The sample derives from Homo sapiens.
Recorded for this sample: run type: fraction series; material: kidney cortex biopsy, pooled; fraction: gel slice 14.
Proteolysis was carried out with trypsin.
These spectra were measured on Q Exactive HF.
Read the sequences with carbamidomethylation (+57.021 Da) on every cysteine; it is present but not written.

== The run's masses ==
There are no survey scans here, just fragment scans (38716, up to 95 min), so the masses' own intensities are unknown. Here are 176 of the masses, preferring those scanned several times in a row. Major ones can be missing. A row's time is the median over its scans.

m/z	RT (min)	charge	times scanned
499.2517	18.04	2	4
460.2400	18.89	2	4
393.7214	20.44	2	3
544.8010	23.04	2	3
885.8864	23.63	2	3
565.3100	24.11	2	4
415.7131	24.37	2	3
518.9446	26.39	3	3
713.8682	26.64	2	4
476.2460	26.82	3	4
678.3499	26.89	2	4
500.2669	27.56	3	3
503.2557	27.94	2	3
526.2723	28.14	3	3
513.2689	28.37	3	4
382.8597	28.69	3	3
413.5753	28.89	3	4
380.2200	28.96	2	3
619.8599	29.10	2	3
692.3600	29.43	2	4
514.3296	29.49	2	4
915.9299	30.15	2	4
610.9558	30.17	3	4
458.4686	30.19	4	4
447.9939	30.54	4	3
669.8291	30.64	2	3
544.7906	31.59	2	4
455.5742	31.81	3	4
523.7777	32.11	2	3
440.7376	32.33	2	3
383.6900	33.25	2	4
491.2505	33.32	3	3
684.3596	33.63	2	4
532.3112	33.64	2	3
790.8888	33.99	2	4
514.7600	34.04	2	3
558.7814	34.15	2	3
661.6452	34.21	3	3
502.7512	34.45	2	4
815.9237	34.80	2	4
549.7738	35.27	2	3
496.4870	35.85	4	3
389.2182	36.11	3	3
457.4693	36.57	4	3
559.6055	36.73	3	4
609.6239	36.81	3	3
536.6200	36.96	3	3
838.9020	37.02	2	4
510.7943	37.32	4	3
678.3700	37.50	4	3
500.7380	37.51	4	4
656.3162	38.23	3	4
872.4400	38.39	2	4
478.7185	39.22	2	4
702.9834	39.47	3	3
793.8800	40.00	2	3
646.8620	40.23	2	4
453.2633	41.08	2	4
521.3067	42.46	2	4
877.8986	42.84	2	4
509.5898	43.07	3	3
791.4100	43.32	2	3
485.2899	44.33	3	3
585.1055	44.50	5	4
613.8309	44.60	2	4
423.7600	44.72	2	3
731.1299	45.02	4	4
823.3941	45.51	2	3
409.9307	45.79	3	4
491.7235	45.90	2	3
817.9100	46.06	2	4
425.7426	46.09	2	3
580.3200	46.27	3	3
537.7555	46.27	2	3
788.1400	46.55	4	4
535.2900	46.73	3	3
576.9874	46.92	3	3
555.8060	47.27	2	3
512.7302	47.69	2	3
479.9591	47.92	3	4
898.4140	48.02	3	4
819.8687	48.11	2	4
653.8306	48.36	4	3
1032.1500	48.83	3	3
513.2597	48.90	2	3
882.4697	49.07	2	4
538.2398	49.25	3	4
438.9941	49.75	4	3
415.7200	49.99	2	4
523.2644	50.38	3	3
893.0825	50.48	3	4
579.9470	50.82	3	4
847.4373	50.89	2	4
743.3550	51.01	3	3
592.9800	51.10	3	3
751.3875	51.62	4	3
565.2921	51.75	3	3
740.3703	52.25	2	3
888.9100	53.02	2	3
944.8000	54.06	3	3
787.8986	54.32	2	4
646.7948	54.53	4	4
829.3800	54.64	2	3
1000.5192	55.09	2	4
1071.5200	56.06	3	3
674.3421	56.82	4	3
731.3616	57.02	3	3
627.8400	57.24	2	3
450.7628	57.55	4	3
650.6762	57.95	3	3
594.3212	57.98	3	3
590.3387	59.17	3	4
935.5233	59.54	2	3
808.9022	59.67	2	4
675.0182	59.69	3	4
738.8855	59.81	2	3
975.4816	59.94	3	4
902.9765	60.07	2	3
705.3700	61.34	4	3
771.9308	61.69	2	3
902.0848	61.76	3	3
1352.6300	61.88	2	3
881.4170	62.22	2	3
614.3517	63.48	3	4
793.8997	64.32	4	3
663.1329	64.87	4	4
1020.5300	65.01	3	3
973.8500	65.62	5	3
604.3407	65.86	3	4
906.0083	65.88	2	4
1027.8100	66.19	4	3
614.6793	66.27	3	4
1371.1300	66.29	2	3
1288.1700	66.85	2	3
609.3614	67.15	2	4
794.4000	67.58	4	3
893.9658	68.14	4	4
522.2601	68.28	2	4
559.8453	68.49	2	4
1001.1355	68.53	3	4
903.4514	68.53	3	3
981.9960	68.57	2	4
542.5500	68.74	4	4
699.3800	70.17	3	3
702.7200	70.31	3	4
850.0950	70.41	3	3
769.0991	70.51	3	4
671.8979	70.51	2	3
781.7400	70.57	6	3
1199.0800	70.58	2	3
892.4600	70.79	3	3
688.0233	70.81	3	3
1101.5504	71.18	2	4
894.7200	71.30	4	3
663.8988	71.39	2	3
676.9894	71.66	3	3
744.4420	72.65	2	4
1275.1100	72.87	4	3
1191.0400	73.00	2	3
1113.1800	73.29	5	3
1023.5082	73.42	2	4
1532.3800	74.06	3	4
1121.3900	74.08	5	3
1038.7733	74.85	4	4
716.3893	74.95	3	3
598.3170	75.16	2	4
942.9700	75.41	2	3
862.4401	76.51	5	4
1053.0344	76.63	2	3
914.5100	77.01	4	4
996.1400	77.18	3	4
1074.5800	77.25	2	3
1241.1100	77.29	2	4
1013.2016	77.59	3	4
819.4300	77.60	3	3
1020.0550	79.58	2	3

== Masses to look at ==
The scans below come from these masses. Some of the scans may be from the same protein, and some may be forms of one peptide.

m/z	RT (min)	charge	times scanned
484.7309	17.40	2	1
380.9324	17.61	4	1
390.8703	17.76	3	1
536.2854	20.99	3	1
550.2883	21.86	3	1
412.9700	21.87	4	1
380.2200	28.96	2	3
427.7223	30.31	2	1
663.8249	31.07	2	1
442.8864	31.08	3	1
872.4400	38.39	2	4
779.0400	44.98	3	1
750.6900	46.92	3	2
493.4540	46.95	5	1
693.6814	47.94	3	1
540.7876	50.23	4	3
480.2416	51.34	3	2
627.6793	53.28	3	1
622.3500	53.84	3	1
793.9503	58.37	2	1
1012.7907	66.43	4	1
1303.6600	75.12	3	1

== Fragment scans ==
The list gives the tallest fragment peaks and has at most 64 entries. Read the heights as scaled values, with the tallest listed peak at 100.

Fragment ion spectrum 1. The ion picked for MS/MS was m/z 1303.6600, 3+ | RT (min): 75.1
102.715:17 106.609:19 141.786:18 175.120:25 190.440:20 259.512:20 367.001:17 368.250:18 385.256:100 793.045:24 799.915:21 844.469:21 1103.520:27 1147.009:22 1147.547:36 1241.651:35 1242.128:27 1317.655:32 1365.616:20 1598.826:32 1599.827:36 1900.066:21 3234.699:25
Annotated peaks:
175.120 → y1
385.256 → y3
844.469 → y7
1147.547 → y10
1317.655 → y12
1598.826 → y15
799.915 → y15++
1599.827 → y15 isotope
Top candidate: GLVGGQEEASQEAGLPAGAGPSPTFPALGIGMDSCVIPLR isolated at M+2
Assignment confidence: 0.55
Close rivals: none
From: Selenide, water dikinase 2 (SEPHS2, Q99611), if the peptide is right

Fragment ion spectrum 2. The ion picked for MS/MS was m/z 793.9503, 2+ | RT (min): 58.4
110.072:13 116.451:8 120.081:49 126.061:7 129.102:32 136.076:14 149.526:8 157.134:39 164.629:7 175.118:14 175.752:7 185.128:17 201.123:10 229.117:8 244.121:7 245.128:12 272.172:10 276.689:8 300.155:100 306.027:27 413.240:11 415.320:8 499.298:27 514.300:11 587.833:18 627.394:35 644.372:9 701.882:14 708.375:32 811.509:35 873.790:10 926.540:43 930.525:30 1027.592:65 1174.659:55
Annotated peaks:
175.118 → y1
272.172 → y2
499.298 → y4
627.394 → y5
811.509 → y7
926.540 → y8
1027.592 → y9
514.300 → y9++
1174.659 → y10
587.833 → y10++
644.372 → y11++
701.882 → y12++
185.128 → b2
300.155 → b3
413.240 → b4
157.134 → a2
201.123 → internal ID-CO
229.117 → internal ID
120.081 → imm F
Top candidate: AIDLFTDAIKLNPR
Assignment confidence: 0.99
Close rivals: none
From: Hsc70-interacting protein (ST13, P50502) (or a close relative)

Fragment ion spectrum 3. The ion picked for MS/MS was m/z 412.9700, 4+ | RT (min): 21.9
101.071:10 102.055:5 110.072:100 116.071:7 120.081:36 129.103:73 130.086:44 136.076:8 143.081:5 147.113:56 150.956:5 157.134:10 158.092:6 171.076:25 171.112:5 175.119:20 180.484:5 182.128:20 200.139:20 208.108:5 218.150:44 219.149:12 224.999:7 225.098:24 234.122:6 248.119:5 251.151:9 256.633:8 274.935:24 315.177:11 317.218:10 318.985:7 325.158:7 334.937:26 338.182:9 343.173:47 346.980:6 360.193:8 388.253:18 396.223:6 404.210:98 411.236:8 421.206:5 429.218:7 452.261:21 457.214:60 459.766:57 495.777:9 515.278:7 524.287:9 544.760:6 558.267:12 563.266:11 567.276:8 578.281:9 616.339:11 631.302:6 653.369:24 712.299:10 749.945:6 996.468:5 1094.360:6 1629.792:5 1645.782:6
Annotated peaks:
147.113 → y1
218.150 → y2
317.218 → y3
388.253 → y4
653.369 → y6
452.261 → y8++
495.777 → y9++
343.173 → b3
457.214 → b4
558.267 → b5
567.276 → b10++
631.302 → b11++
421.206 → b11+++
129.103 → y1-H2O
130.086 → y1-NH3
200.139 → y2-H2O
325.158 → b3-H2O
315.177 → a3
429.218 → a4
171.112 → internal AV
225.098 → internal SH
251.151 → internal HL
338.182 → internal SHL
101.071 → imm Q
110.072 → imm H
Top candidate: [Acetyl]-RGSNTTSHLHQAVAK
Assignment confidence: 0.85
Close rivals: none
From: Cytochrome b-c1 complex subunit 2, mitochondrial (UQCRC2, P22695)

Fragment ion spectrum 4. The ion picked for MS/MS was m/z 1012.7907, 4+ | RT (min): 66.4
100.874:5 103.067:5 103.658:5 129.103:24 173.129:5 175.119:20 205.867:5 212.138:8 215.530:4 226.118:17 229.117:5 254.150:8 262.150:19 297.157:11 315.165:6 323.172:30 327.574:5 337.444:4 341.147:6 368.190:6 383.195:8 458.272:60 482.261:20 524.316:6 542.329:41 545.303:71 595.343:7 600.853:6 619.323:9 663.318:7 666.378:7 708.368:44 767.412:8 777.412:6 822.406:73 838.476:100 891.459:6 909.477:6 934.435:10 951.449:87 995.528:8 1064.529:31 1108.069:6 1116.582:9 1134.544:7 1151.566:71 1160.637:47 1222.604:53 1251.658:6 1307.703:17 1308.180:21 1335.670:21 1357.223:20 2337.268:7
Annotated peaks:
175.119 → y1
262.150 → y2
458.272 → y4
545.303 → y5
708.368 → y6
822.406 → y7
951.449 → y8
1064.529 → y9
1151.566 → y10
1222.604 → y11
1335.670 → y12
542.329 → b6
838.476 → b10
1160.637 → b13
1307.703 → b26++
1357.223 → b27++
995.528 → b30+++
934.435 → y8-NH3
1134.544 → y10-NH3
524.316 → b6-H2O
226.118 → internal PQ
229.117 → internal DL
297.157 → internal APAG
315.165 → internal ATAA
323.172 → internal PPQ
341.147 → internal PQD
383.195 → internal LPN[Deamidated]G
482.261 → internal PN[Deamidated]GLV
595.343 → internal PN[Deamidated]GLVI
Top candidate: VKATAAPAGAPPQPQDLEFTKLPN[Deamidated]GLVIASLENYSPVSR
Assignment confidence: 0.85
Close rivals: none
From: Cytochrome b-c1 complex subunit 2, mitochondrial (UQCRC2, P22695)

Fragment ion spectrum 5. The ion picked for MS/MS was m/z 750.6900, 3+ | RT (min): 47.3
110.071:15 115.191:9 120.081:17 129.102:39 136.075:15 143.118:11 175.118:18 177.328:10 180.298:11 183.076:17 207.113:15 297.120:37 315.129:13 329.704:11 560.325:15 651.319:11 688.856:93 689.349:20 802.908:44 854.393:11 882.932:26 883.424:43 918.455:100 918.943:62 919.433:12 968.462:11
Annotated peaks:
175.118 → y1
560.325 → y4
688.856 → y12++
802.908 → y14++
882.932 → y15++
918.455 → y16++
315.129 → b3
183.076 → b2-H2O
297.120 → b3-H2O
968.462 → b9-H2O
120.081 → imm F
Top candidate: EANVACLDLGFQQGADTQRR isolated at M+1
Assignment confidence: 0.60
Close rivals: EANVACLDLGFQ[Deamidated]QGADTQRR (confidence 0.10); EANVACLDLGFQQ[Deamidated]GADTQRR (confidence 0.10)
From: Complement factor I (CFI, P05156), if the peptide is right

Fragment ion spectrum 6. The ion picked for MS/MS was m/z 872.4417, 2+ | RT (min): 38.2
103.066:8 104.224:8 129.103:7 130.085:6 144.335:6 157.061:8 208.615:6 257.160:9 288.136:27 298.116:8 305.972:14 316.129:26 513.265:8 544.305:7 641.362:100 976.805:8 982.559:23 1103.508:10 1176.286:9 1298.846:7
Annotated peaks:
544.305 → y5
641.362 → y6
982.559 → y10
316.129 → b2
1103.508 → b10
129.103 → y1-H2O
130.085 → y1-NH3
257.160 → y2-H2O
298.116 → b2-H2O
288.136 → a2
Top candidate: EWVESMGGKVPPATQK
Assignment confidence: 0.90
Close rivals: none
From: Hsc70-interacting protein (ST13, P50502) (or a close relative)

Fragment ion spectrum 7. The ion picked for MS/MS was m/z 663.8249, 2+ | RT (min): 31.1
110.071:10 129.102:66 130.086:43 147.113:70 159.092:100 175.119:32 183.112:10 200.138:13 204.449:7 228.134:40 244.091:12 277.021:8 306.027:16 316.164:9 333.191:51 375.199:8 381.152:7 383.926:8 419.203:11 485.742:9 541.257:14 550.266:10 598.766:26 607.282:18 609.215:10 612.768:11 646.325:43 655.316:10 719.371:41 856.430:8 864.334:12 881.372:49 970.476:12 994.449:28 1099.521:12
Annotated peaks:
147.113 → y1
333.191 → y2
719.371 → y6
856.430 → y7
970.476 → y8
485.742 → y8++
1099.521 → y9
550.266 → y9++
607.282 → y10++
228.134 → b2
881.372 → b8
994.449 → b9
129.102 → y1-H2O
130.086 → y1-NH3
316.164 → y2-NH3
541.257 → y9-H2O++
598.766 → y10-NH3++
864.334 → b8-NH3
200.138 → a2
655.316 → p-NH3++
244.091 → internal NE
381.152 → internal ENH
110.071 → imm H
159.092 → imm W
Top candidate: LNENHSGELWK
Assignment confidence: 0.99
Close rivals: none
From: Scaffold protein ILK (ILK, Q13418)

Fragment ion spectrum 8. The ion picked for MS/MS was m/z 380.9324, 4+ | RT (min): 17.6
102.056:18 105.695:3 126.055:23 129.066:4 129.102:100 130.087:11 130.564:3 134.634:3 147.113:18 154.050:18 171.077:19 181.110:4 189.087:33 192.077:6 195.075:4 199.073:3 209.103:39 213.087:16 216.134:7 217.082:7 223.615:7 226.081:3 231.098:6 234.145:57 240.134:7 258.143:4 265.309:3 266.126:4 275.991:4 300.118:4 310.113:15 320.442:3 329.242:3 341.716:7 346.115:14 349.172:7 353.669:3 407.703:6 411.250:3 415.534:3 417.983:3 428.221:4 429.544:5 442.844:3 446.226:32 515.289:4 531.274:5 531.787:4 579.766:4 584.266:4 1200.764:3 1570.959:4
Annotated peaks:
147.113 → y1
234.145 → y2
349.172 → y3
446.226 → y4
223.615 → y4++
531.274 → y9++
217.082 → b2
129.102 → y1-H2O
130.087 → y1-NH3
216.134 → y2-H2O
407.703 → y7-H2O++
199.073 → b2-H2O
189.087 → a2
300.118 → internal PDS
102.056 → imm E
Top candidate: SEENTKEEKPDSK
Assignment confidence: 0.99
Close rivals: none
From: Hsc70-interacting protein (ST13, P50502) (or a close relative)

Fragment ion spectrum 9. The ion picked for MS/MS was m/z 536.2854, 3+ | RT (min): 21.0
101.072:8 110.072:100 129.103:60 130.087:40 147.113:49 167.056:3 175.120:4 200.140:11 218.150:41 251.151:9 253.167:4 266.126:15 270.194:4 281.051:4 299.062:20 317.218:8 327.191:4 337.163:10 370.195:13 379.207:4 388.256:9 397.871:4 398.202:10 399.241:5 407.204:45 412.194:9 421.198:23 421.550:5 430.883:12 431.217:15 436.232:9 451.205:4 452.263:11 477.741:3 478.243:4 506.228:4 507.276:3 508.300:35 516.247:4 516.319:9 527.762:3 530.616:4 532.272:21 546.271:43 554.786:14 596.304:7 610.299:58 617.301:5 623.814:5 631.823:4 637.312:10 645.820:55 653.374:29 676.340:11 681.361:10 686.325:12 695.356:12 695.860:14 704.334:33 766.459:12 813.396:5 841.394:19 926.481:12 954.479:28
Compared with scan 3, this peptide measures about 42.02 Da lighter. Shared peaks include that scan's y1, y2, y3, y4, y6 and y8++. Shifted by that mass, divided by the ion's charge: that scan's b5 to 516.247, b10++ to 546.271, b11++ to 610.299.
Annotated peaks:
147.113 → y1
218.150 → y2
317.218 → y3
388.256 → y4
516.319 → y5
653.374 → y6
327.191 → y6++
766.459 → y7
452.263 → y8++
436.232 → y12+++
516.247 → b5
617.301 → b6
704.334 → b7
841.394 → b8
421.198 → b8++
954.479 → b9
477.741 → b9++
546.271 → b10++
610.299 → b11++
645.820 → b12++
695.356 → b13++
129.103 → y1-H2O
130.087 → y1-NH3
200.140 → y2-H2O
686.325 → b7-H2O
412.194 → b8-H2O++
637.312 → b12-NH3++
676.340 → a7
813.396 → a8
926.481 → a9
530.616 → p-NH3+++
251.151 → internal HL
266.126 → internal HQ
337.163 → internal HQA
379.207 → internal LHQ
101.072 → imm Q
110.072 → imm H
478.243 → b9++ isotope
695.860 → b13++ isotope
Top candidate: RGSNTTSHLHQAVAK
Assignment confidence: 0.99
Close rivals: none
From: Cytochrome b-c1 complex subunit 2, mitochondrial (UQCRC2, P22695)

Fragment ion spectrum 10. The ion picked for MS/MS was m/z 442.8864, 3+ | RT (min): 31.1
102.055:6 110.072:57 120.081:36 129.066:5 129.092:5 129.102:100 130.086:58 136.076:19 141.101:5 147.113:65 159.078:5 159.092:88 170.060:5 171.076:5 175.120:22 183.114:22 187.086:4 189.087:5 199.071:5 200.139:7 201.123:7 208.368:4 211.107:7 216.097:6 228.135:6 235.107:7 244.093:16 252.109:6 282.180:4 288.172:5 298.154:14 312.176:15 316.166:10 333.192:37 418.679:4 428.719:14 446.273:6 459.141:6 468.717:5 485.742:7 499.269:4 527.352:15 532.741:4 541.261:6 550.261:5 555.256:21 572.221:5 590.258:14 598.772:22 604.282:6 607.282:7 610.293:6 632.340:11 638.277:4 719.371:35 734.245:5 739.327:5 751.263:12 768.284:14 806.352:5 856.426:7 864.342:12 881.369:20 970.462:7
The same neutral mass as scan 7, at another charge and at about the same time. The peaks in common include scan 7's y1, y2, y6, y7, y8, y8++, y9++ and y10++.
Annotated peaks:
147.113 → y1
333.192 → y2
446.273 → y3
632.340 → y5
719.371 → y6
856.426 → y7
428.719 → y7++
970.462 → y8
485.742 → y8++
550.261 → y9++
607.282 → y10++
228.135 → b2
881.369 → b8
129.102 → y1-H2O
130.086 → y1-NH3
316.166 → y2-NH3
541.261 → y9-H2O++
598.772 → y10-NH3++
211.107 → b2-NH3
864.342 → b8-NH3
200.139 → a2
216.097 → internal NE-CO
244.093 → internal NE
252.109 → internal NH
102.055 → imm E
110.072 → imm H
159.092 → imm W
Top candidate: LNENHSGELWK
Assignment confidence: 0.99
Close rivals: none
From: Scaffold protein ILK (ILK, Q13418)

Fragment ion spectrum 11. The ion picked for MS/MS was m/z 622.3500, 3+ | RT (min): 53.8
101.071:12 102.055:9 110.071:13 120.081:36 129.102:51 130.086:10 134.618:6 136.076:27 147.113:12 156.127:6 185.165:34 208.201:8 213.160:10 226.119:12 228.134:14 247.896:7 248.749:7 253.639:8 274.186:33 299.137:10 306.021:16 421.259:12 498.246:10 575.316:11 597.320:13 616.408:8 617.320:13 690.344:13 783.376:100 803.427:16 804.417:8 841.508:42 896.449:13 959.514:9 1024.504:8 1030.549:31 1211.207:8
Annotated peaks:
147.113 → y1
616.408 → y5
841.508 → y7
421.259 → y7++
498.246 → b3
597.320 → b4
783.376 → b6
896.449 → b7
1024.504 → b8
129.102 → y1-H2O
130.086 → y1-NH3
101.071 → imm Q
102.055 → imm E
Top candidate: [Delta:H(2)C(2)]-RWEVADLQPQLKIDK
Assignment confidence: 0.75
Close rivals: none
From: Cytochrome b-c1 complex subunit 2, mitochondrial (UQCRC2, P22695), if the peptide is right

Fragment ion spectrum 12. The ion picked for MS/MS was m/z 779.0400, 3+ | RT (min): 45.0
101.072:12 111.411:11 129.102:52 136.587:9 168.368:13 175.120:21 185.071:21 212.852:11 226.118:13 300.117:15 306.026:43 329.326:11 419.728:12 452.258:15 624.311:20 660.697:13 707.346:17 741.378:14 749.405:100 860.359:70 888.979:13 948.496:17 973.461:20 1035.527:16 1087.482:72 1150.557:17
Annotated peaks:
175.120 → y1
749.405 → y5
948.496 → y7
1035.527 → y8
1150.557 → y9
624.311 → y10++
860.359 → b7
1087.482 → b9
226.118 → internal QP
300.117 → internal PDS
101.072 → imm Q
Top candidate: DCDRAIEINPDSAQPYKWR isolated at M+1
Assignment confidence: 0.90
Close rivals: none
From: Hsc70-interacting protein (ST13, P50502) (or a close relative)

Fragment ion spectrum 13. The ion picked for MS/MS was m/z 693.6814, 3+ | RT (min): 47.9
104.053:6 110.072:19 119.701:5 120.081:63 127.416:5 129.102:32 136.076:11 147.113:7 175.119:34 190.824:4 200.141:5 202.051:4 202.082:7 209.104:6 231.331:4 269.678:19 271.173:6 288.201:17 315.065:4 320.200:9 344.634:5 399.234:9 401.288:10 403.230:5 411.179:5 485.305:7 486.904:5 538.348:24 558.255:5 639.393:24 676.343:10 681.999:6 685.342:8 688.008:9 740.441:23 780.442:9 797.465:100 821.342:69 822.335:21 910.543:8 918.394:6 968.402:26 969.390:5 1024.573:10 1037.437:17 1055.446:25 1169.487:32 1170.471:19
Annotated peaks:
175.119 → y1
288.201 → y2
401.288 → y3
538.348 → y4
269.678 → y4++
639.393 → y5
320.200 → y5++
740.441 → y6
797.465 → y7
399.234 → y7++
910.543 → y8
1024.573 → y9
821.342 → b7
411.179 → b7++
968.402 → b8
1055.446 → b9
1169.487 → b10
271.173 → y2-NH3
780.442 → y7-NH3
1037.437 → b9-H2O
688.008 → p-NH3+++
202.082 → internal SN
110.072 → imm H
120.081 → imm F
136.076 → imm Y
Top candidate: [Acetyl]-AGSRYEDFSNLGTTHLLR
Assignment confidence: 0.80
Close rivals: none
From: Cytochrome b-c1 complex subunit 2, mitochondrial (UQCRC2, P22695), if the peptide is right

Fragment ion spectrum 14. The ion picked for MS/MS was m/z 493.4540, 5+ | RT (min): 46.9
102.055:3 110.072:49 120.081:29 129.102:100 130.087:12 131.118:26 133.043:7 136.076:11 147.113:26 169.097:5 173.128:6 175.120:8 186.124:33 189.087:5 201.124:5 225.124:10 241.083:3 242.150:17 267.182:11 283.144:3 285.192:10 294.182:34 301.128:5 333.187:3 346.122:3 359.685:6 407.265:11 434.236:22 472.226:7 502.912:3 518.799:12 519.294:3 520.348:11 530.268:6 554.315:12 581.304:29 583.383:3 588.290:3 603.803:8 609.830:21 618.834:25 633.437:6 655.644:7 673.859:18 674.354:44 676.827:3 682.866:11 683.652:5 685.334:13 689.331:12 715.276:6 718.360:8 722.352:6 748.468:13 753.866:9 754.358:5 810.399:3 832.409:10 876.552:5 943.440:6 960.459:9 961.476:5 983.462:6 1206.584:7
Annotated peaks:
175.120 → y1
333.187 → y3
434.236 → y4
581.304 → y5
718.360 → y6
359.685 → y6++
832.409 → y7
960.459 → y8
530.268 → y9++
1206.584 → y10
603.803 → y10++
685.334 → y11++
753.866 → y12++
502.912 → y12+++
810.399 → y13++
655.644 → y16+++
689.331 → y17+++
722.352 → y18+++
943.440 → y8-NH3
472.226 → y8-NH3++
676.827 → y11-NH3++
285.192 → internal GKV
346.122 → internal SEE
102.055 → imm E
110.072 → imm H
120.081 → imm F
136.076 → imm Y
Top candidate: IGKVTSEELHYFVQNHFTSAR
Assignment confidence: 0.99
Close rivals: none
From: Cytochrome b-c1 complex subunit 2, mitochondrial (UQCRC2, P22695)

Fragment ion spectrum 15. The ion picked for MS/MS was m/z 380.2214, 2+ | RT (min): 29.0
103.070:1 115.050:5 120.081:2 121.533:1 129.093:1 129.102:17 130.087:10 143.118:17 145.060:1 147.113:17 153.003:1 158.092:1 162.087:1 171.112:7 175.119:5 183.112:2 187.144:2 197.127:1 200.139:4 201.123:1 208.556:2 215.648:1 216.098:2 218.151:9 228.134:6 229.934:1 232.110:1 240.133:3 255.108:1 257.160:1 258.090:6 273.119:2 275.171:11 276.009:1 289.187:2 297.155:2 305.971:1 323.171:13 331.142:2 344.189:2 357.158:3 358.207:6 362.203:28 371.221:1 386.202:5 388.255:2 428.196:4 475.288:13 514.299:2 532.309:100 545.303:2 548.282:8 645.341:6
Annotated peaks:
147.113 → y1
218.151 → y2
275.171 → y3
362.203 → y4
475.288 → y5
532.309 → y6
115.050 → b2
228.134 → b3
129.102 → y1-H2O
130.087 → y1-NH3
201.123 → y2-NH3
257.160 → y3-H2O
344.189 → y4-H2O
514.299 → y6-H2O
200.139 → a3
143.118 → internal GL-CO
145.060 → internal SG
171.112 → internal GL
216.098 → internal SGA
Top candidate: GGLGLSGAK
Assignment confidence: 0.99
Close rivals: none
From: Cytochrome b-c1 complex subunit 2, mitochondrial (UQCRC2, P22695)

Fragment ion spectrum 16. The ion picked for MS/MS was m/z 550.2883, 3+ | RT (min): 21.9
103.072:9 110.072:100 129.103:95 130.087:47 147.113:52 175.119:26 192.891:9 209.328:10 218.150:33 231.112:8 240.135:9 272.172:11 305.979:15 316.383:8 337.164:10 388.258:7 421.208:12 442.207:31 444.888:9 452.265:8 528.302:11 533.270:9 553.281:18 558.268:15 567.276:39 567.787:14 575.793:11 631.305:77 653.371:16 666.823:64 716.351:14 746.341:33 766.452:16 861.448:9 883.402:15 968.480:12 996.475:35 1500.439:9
Same neutral mass as scan 3, in a different charge state and at about the same time. Recurring here: that scan's b5, b10++, b11++, y1, y2, y4, y6 and y8++.
Annotated peaks:
147.113 → y1
218.150 → y2
388.258 → y4
653.371 → y6
766.452 → y7
452.265 → y8++
558.268 → b5
746.341 → b7
883.402 → b8
442.207 → b8++
996.475 → b9
567.276 → b10++
631.305 → b11++
666.823 → b12++
716.351 → b13++
129.103 → y1-H2O
130.087 → y1-NH3
337.164 → internal HQA
110.072 → imm H
Top candidate: [Acetyl]-RGSNTTSHLHQAVAK
Assignment confidence: 0.80
Close rivals: none
From: Cytochrome b-c1 complex subunit 2, mitochondrial (UQCRC2, P22695), if the peptide is right

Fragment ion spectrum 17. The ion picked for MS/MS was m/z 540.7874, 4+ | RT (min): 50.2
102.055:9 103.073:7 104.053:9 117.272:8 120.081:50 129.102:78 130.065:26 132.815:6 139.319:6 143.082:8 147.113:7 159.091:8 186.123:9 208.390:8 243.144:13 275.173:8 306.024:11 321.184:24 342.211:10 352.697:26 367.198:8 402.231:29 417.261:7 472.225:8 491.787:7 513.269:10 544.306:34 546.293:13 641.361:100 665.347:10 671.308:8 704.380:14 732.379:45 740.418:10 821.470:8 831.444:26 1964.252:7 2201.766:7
Against scan 6, the neutral mass is about 416.25 Da heavier. Shared peaks include that scan's y5 and y6. Moved by the same mass: that scan's b2 to 732.379 (b5 here).
Annotated peaks:
147.113 → y1
275.173 → y2
544.306 → y5
641.361 → y6
321.184 → y6++
740.418 → y7
491.787 → y10++
665.347 → y13++
417.261 → b3
546.293 → b4
732.379 → b5
831.444 → b6
129.102 → y1-H2O
186.123 → internal GK
243.144 → internal GGK
342.211 → internal GGKV
367.198 → internal PPAT
102.055 → imm E
104.053 → imm M
120.081 → imm F
159.091 → imm W
Top candidate: FLREWVESMGGKVPPATQK
Assignment confidence: 0.99
Close rivals: none
From: Hsc70-interacting protein (ST13, P50502) (or a close relative)

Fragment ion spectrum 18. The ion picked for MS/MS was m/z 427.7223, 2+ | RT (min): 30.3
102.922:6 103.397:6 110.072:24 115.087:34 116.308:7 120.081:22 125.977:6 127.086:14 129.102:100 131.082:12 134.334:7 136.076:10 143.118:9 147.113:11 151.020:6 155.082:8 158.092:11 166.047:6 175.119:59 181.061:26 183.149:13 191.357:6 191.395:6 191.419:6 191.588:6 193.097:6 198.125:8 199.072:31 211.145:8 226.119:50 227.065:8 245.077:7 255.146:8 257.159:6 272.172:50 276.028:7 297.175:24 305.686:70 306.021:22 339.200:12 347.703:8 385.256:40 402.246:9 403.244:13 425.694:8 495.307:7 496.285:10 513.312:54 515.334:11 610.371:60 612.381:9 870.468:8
Annotated peaks:
175.119 → y1
272.172 → y2
385.256 → y3
513.312 → y4
257.159 → y4++
610.371 → y5
305.686 → y5++
245.077 → b2
158.092 → y1-NH3
255.146 → y2-NH3
495.307 → y4-H2O
496.285 → y4-NH3
297.175 → y5-NH3++
227.065 → b2-H2O
183.149 → internal LP-CO
198.125 → internal PQ-CO
211.145 → internal LP
226.119 → internal PQ
Top candidate: EDPQLPR
Assignment confidence: 0.99
Close rivals: none
From: Stromal membrane-associated protein 2 (SMAP2, Q8WU79)

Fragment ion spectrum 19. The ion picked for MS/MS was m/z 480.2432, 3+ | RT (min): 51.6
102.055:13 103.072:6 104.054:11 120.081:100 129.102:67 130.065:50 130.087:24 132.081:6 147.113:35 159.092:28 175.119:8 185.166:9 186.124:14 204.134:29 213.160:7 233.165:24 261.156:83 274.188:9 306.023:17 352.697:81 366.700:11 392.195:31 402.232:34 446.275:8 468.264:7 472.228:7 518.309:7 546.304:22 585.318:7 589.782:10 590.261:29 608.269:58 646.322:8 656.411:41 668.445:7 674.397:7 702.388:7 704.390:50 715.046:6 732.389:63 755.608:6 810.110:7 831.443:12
Compared with scan 17, this peptide measures about 721.41 Da lighter. Recurring here: scan 17's b4, b5, b6 and y1.
Annotated peaks:
147.113 → y1
204.134 → y2
392.195 → y4
608.269 → y6
646.322 → y11++
261.156 → b2
546.304 → b4
732.389 → b5
366.700 → b5++
831.443 → b6
589.782 → b9++
129.102 → y1-H2O
130.087 → y1-NH3
186.124 → y2-H2O
590.261 → y6-H2O
472.228 → b7-NH3++
233.165 → a2
518.309 → a4
704.390 → a5
102.055 → imm E
104.054 → imm M
120.081 → imm F
159.092 → imm W
Top candidate: FLREWVESMGGK
Assignment confidence: 0.99
Close rivals: none
From: Hsc70-interacting protein (ST13, P50502) (or a close relative)

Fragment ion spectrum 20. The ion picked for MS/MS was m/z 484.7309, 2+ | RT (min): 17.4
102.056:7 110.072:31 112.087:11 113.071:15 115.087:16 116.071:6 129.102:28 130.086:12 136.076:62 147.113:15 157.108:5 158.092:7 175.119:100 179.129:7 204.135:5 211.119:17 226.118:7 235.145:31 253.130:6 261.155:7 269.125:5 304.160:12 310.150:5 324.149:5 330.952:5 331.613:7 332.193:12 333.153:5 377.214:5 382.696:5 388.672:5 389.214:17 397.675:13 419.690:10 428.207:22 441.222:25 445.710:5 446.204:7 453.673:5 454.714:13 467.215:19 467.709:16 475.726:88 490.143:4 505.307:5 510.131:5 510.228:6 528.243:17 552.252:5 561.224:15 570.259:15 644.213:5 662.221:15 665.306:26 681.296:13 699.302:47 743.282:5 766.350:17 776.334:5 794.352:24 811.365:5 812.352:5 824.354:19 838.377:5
Annotated peaks:
175.119 → y1
304.160 → y2
441.222 → y3
570.259 → y4
699.302 → y5
428.207 → y6++
528.243 → b4
665.306 → b5
333.153 → b5++
794.352 → b6
397.675 → b6++
157.108 → y1-H2O
158.092 → y1-NH3
552.252 → y4-H2O
681.296 → y5-H2O
838.377 → y6-NH3
419.690 → y6-NH3++
253.130 → b2-NH3
510.228 → b4-H2O
324.149 → b5-H2O++
776.334 → b6-H2O
388.672 → b6-H2O++
766.350 → a6
475.726 → p-H2O++
102.056 → imm E
110.072 → imm H
112.087 → imm R-NH3
Top candidate: [Acetyl]-AREEHER
Assignment confidence: 0.90
Close rivals: none
From: Hsc70-interacting protein (ST13, P50502)

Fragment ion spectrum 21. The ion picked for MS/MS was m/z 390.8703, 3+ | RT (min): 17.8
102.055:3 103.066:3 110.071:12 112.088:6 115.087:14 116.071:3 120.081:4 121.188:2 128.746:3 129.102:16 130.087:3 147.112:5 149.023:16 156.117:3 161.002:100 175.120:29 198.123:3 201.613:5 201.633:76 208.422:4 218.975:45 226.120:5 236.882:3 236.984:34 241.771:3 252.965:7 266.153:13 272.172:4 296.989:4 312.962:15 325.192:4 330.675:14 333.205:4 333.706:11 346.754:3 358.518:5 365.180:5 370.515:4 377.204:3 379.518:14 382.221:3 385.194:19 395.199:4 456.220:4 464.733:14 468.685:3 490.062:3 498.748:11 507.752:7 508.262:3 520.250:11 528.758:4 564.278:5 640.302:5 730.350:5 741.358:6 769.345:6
Annotated peaks:
175.120 → y1
201.633 → y3++
266.153 → y4++
330.675 → y5++
395.199 → y6++
358.518 → y8+++
226.120 → b2
382.221 → b3
640.302 → b5
769.345 → b6
498.748 → b8++
464.733 → y7-NH3++
528.758 → y8-NH3++
198.123 → a2
741.358 → a6
385.194 → p-NH3+++
102.055 → imm E
112.088 → imm R-NH3
Top candidate: [Delta:H(2)C(2)]-AQREEEARR
Assignment confidence: 0.80
Close rivals: none
From: Hsc70-interacting protein (ST13, P50502) (or a close relative), if the peptide is right

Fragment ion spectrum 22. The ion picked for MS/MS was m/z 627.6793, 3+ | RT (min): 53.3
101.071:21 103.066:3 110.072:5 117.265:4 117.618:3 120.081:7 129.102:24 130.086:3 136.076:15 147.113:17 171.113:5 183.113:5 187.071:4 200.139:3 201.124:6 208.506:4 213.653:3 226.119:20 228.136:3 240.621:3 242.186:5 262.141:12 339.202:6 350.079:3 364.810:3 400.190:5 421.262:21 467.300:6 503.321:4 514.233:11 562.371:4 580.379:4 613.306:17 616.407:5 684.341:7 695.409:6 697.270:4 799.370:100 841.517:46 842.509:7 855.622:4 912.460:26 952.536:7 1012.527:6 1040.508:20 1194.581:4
Annotated peaks:
147.113 → y1
262.141 → y2
503.321 → y4
616.407 → y5
841.517 → y7
421.262 → y7++
514.233 → b3
613.306 → b4
684.341 → b5
799.370 → b6
400.190 → b6++
912.460 → b7
1040.508 → b8
129.102 → y1-H2O
130.086 → y1-NH3
952.536 → y8-NH3
1012.527 → a8
171.113 → internal VA
187.071 → internal AD
226.119 → internal QP
242.186 → internal LK
339.202 → internal LQP
467.300 → internal PQLK
580.379 → internal PQLKI
695.409 → internal PQLKID
101.071 → imm Q
Top candidate: [Acetyl]-RWEVADLQPQLKIDK
Assignment confidence: 0.75
Close rivals: none
From: Cytochrome b-c1 complex subunit 2, mitochondrial (UQCRC2, P22695), if the peptide is right

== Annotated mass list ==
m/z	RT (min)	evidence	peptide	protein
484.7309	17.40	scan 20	[Acetyl]-AREEHER	ST13
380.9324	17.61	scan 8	SEENTKEEKPDSK	ST13 (or a close relative)
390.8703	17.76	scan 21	[Delta:H(2)C(2)]-AQREEEARR (uncertain)	ST13 (or a close relative), if the peptide is right
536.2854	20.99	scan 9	RGSNTTSHLHQAVAK	UQCRC2
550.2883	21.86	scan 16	[Acetyl]-RGSNTTSHLHQAVAK (uncertain)	UQCRC2, if the peptide is right
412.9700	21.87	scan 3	[Acetyl]-RGSNTTSHLHQAVAK	UQCRC2
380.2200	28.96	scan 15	GGLGLSGAK	UQCRC2
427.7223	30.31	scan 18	EDPQLPR	SMAP2
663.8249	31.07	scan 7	LNENHSGELWK	ILK
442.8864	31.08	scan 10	LNENHSGELWK	ILK
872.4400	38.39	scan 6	EWVESMGGKVPPATQK	ST13 (or a close relative)
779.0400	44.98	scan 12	DCDRAIEINPDSAQPYKWR isolated at M+1	ST13 (or a close relative)
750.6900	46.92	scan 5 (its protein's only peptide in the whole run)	EANVACLDLGFQQGADTQRR isolated at M+1 (uncertain)	CFI, if the peptide is right (rests on one peptide)
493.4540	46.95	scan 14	IGKVTSEELHYFVQNHFTSAR	UQCRC2
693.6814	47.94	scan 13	[Acetyl]-AGSRYEDFSNLGTTHLLR (uncertain)	UQCRC2, if the peptide is right
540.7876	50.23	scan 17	FLREWVESMGGKVPPATQK	ST13 (or a close relative)
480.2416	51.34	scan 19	FLREWVESMGGK	ST13 (or a close relative)
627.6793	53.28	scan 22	[Acetyl]-RWEVADLQPQLKIDK (uncertain)	UQCRC2, if the peptide is right
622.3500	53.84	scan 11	[Delta:H(2)C(2)]-RWEVADLQPQLKIDK (uncertain)	UQCRC2, if the peptide is right
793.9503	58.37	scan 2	AIDLFTDAIKLNPR	ST13 (or a close relative)
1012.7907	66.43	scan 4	VKATAAPAGAPPQPQDLEFTKLPN[Deamidated]GLVIASLENYSPVSR	UQCRC2
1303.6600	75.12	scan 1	GLVGGQEEASQEAGLPAGAGPSPTFPALGIGMDSCVIPLR isolated at M+2 (uncertain)	SEPHS2, if the peptide is right

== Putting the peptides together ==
- Scans 2, 6, 8, 12, 17, 19 and 20: 7 peptides of Hsc70-interacting protein (ST13, P50502). These scans cover residues 30-48, 51-63, 133-146, 170-188 and 257-263 of its 369 residues. 6 of the peptides could also come from a close relative. Scan 21 may belong here too.
- Scans 3, 4, 9, 14 and 15: 4 peptides of Cytochrome b-c1 complex subunit 2, mitochondrial (UQCRC2, P22695). These scans cover residues 22-60, 197-217, 242-250 and 301-315 of its 453 residues. Scans 11, 13, 16 and 22 may belong here too.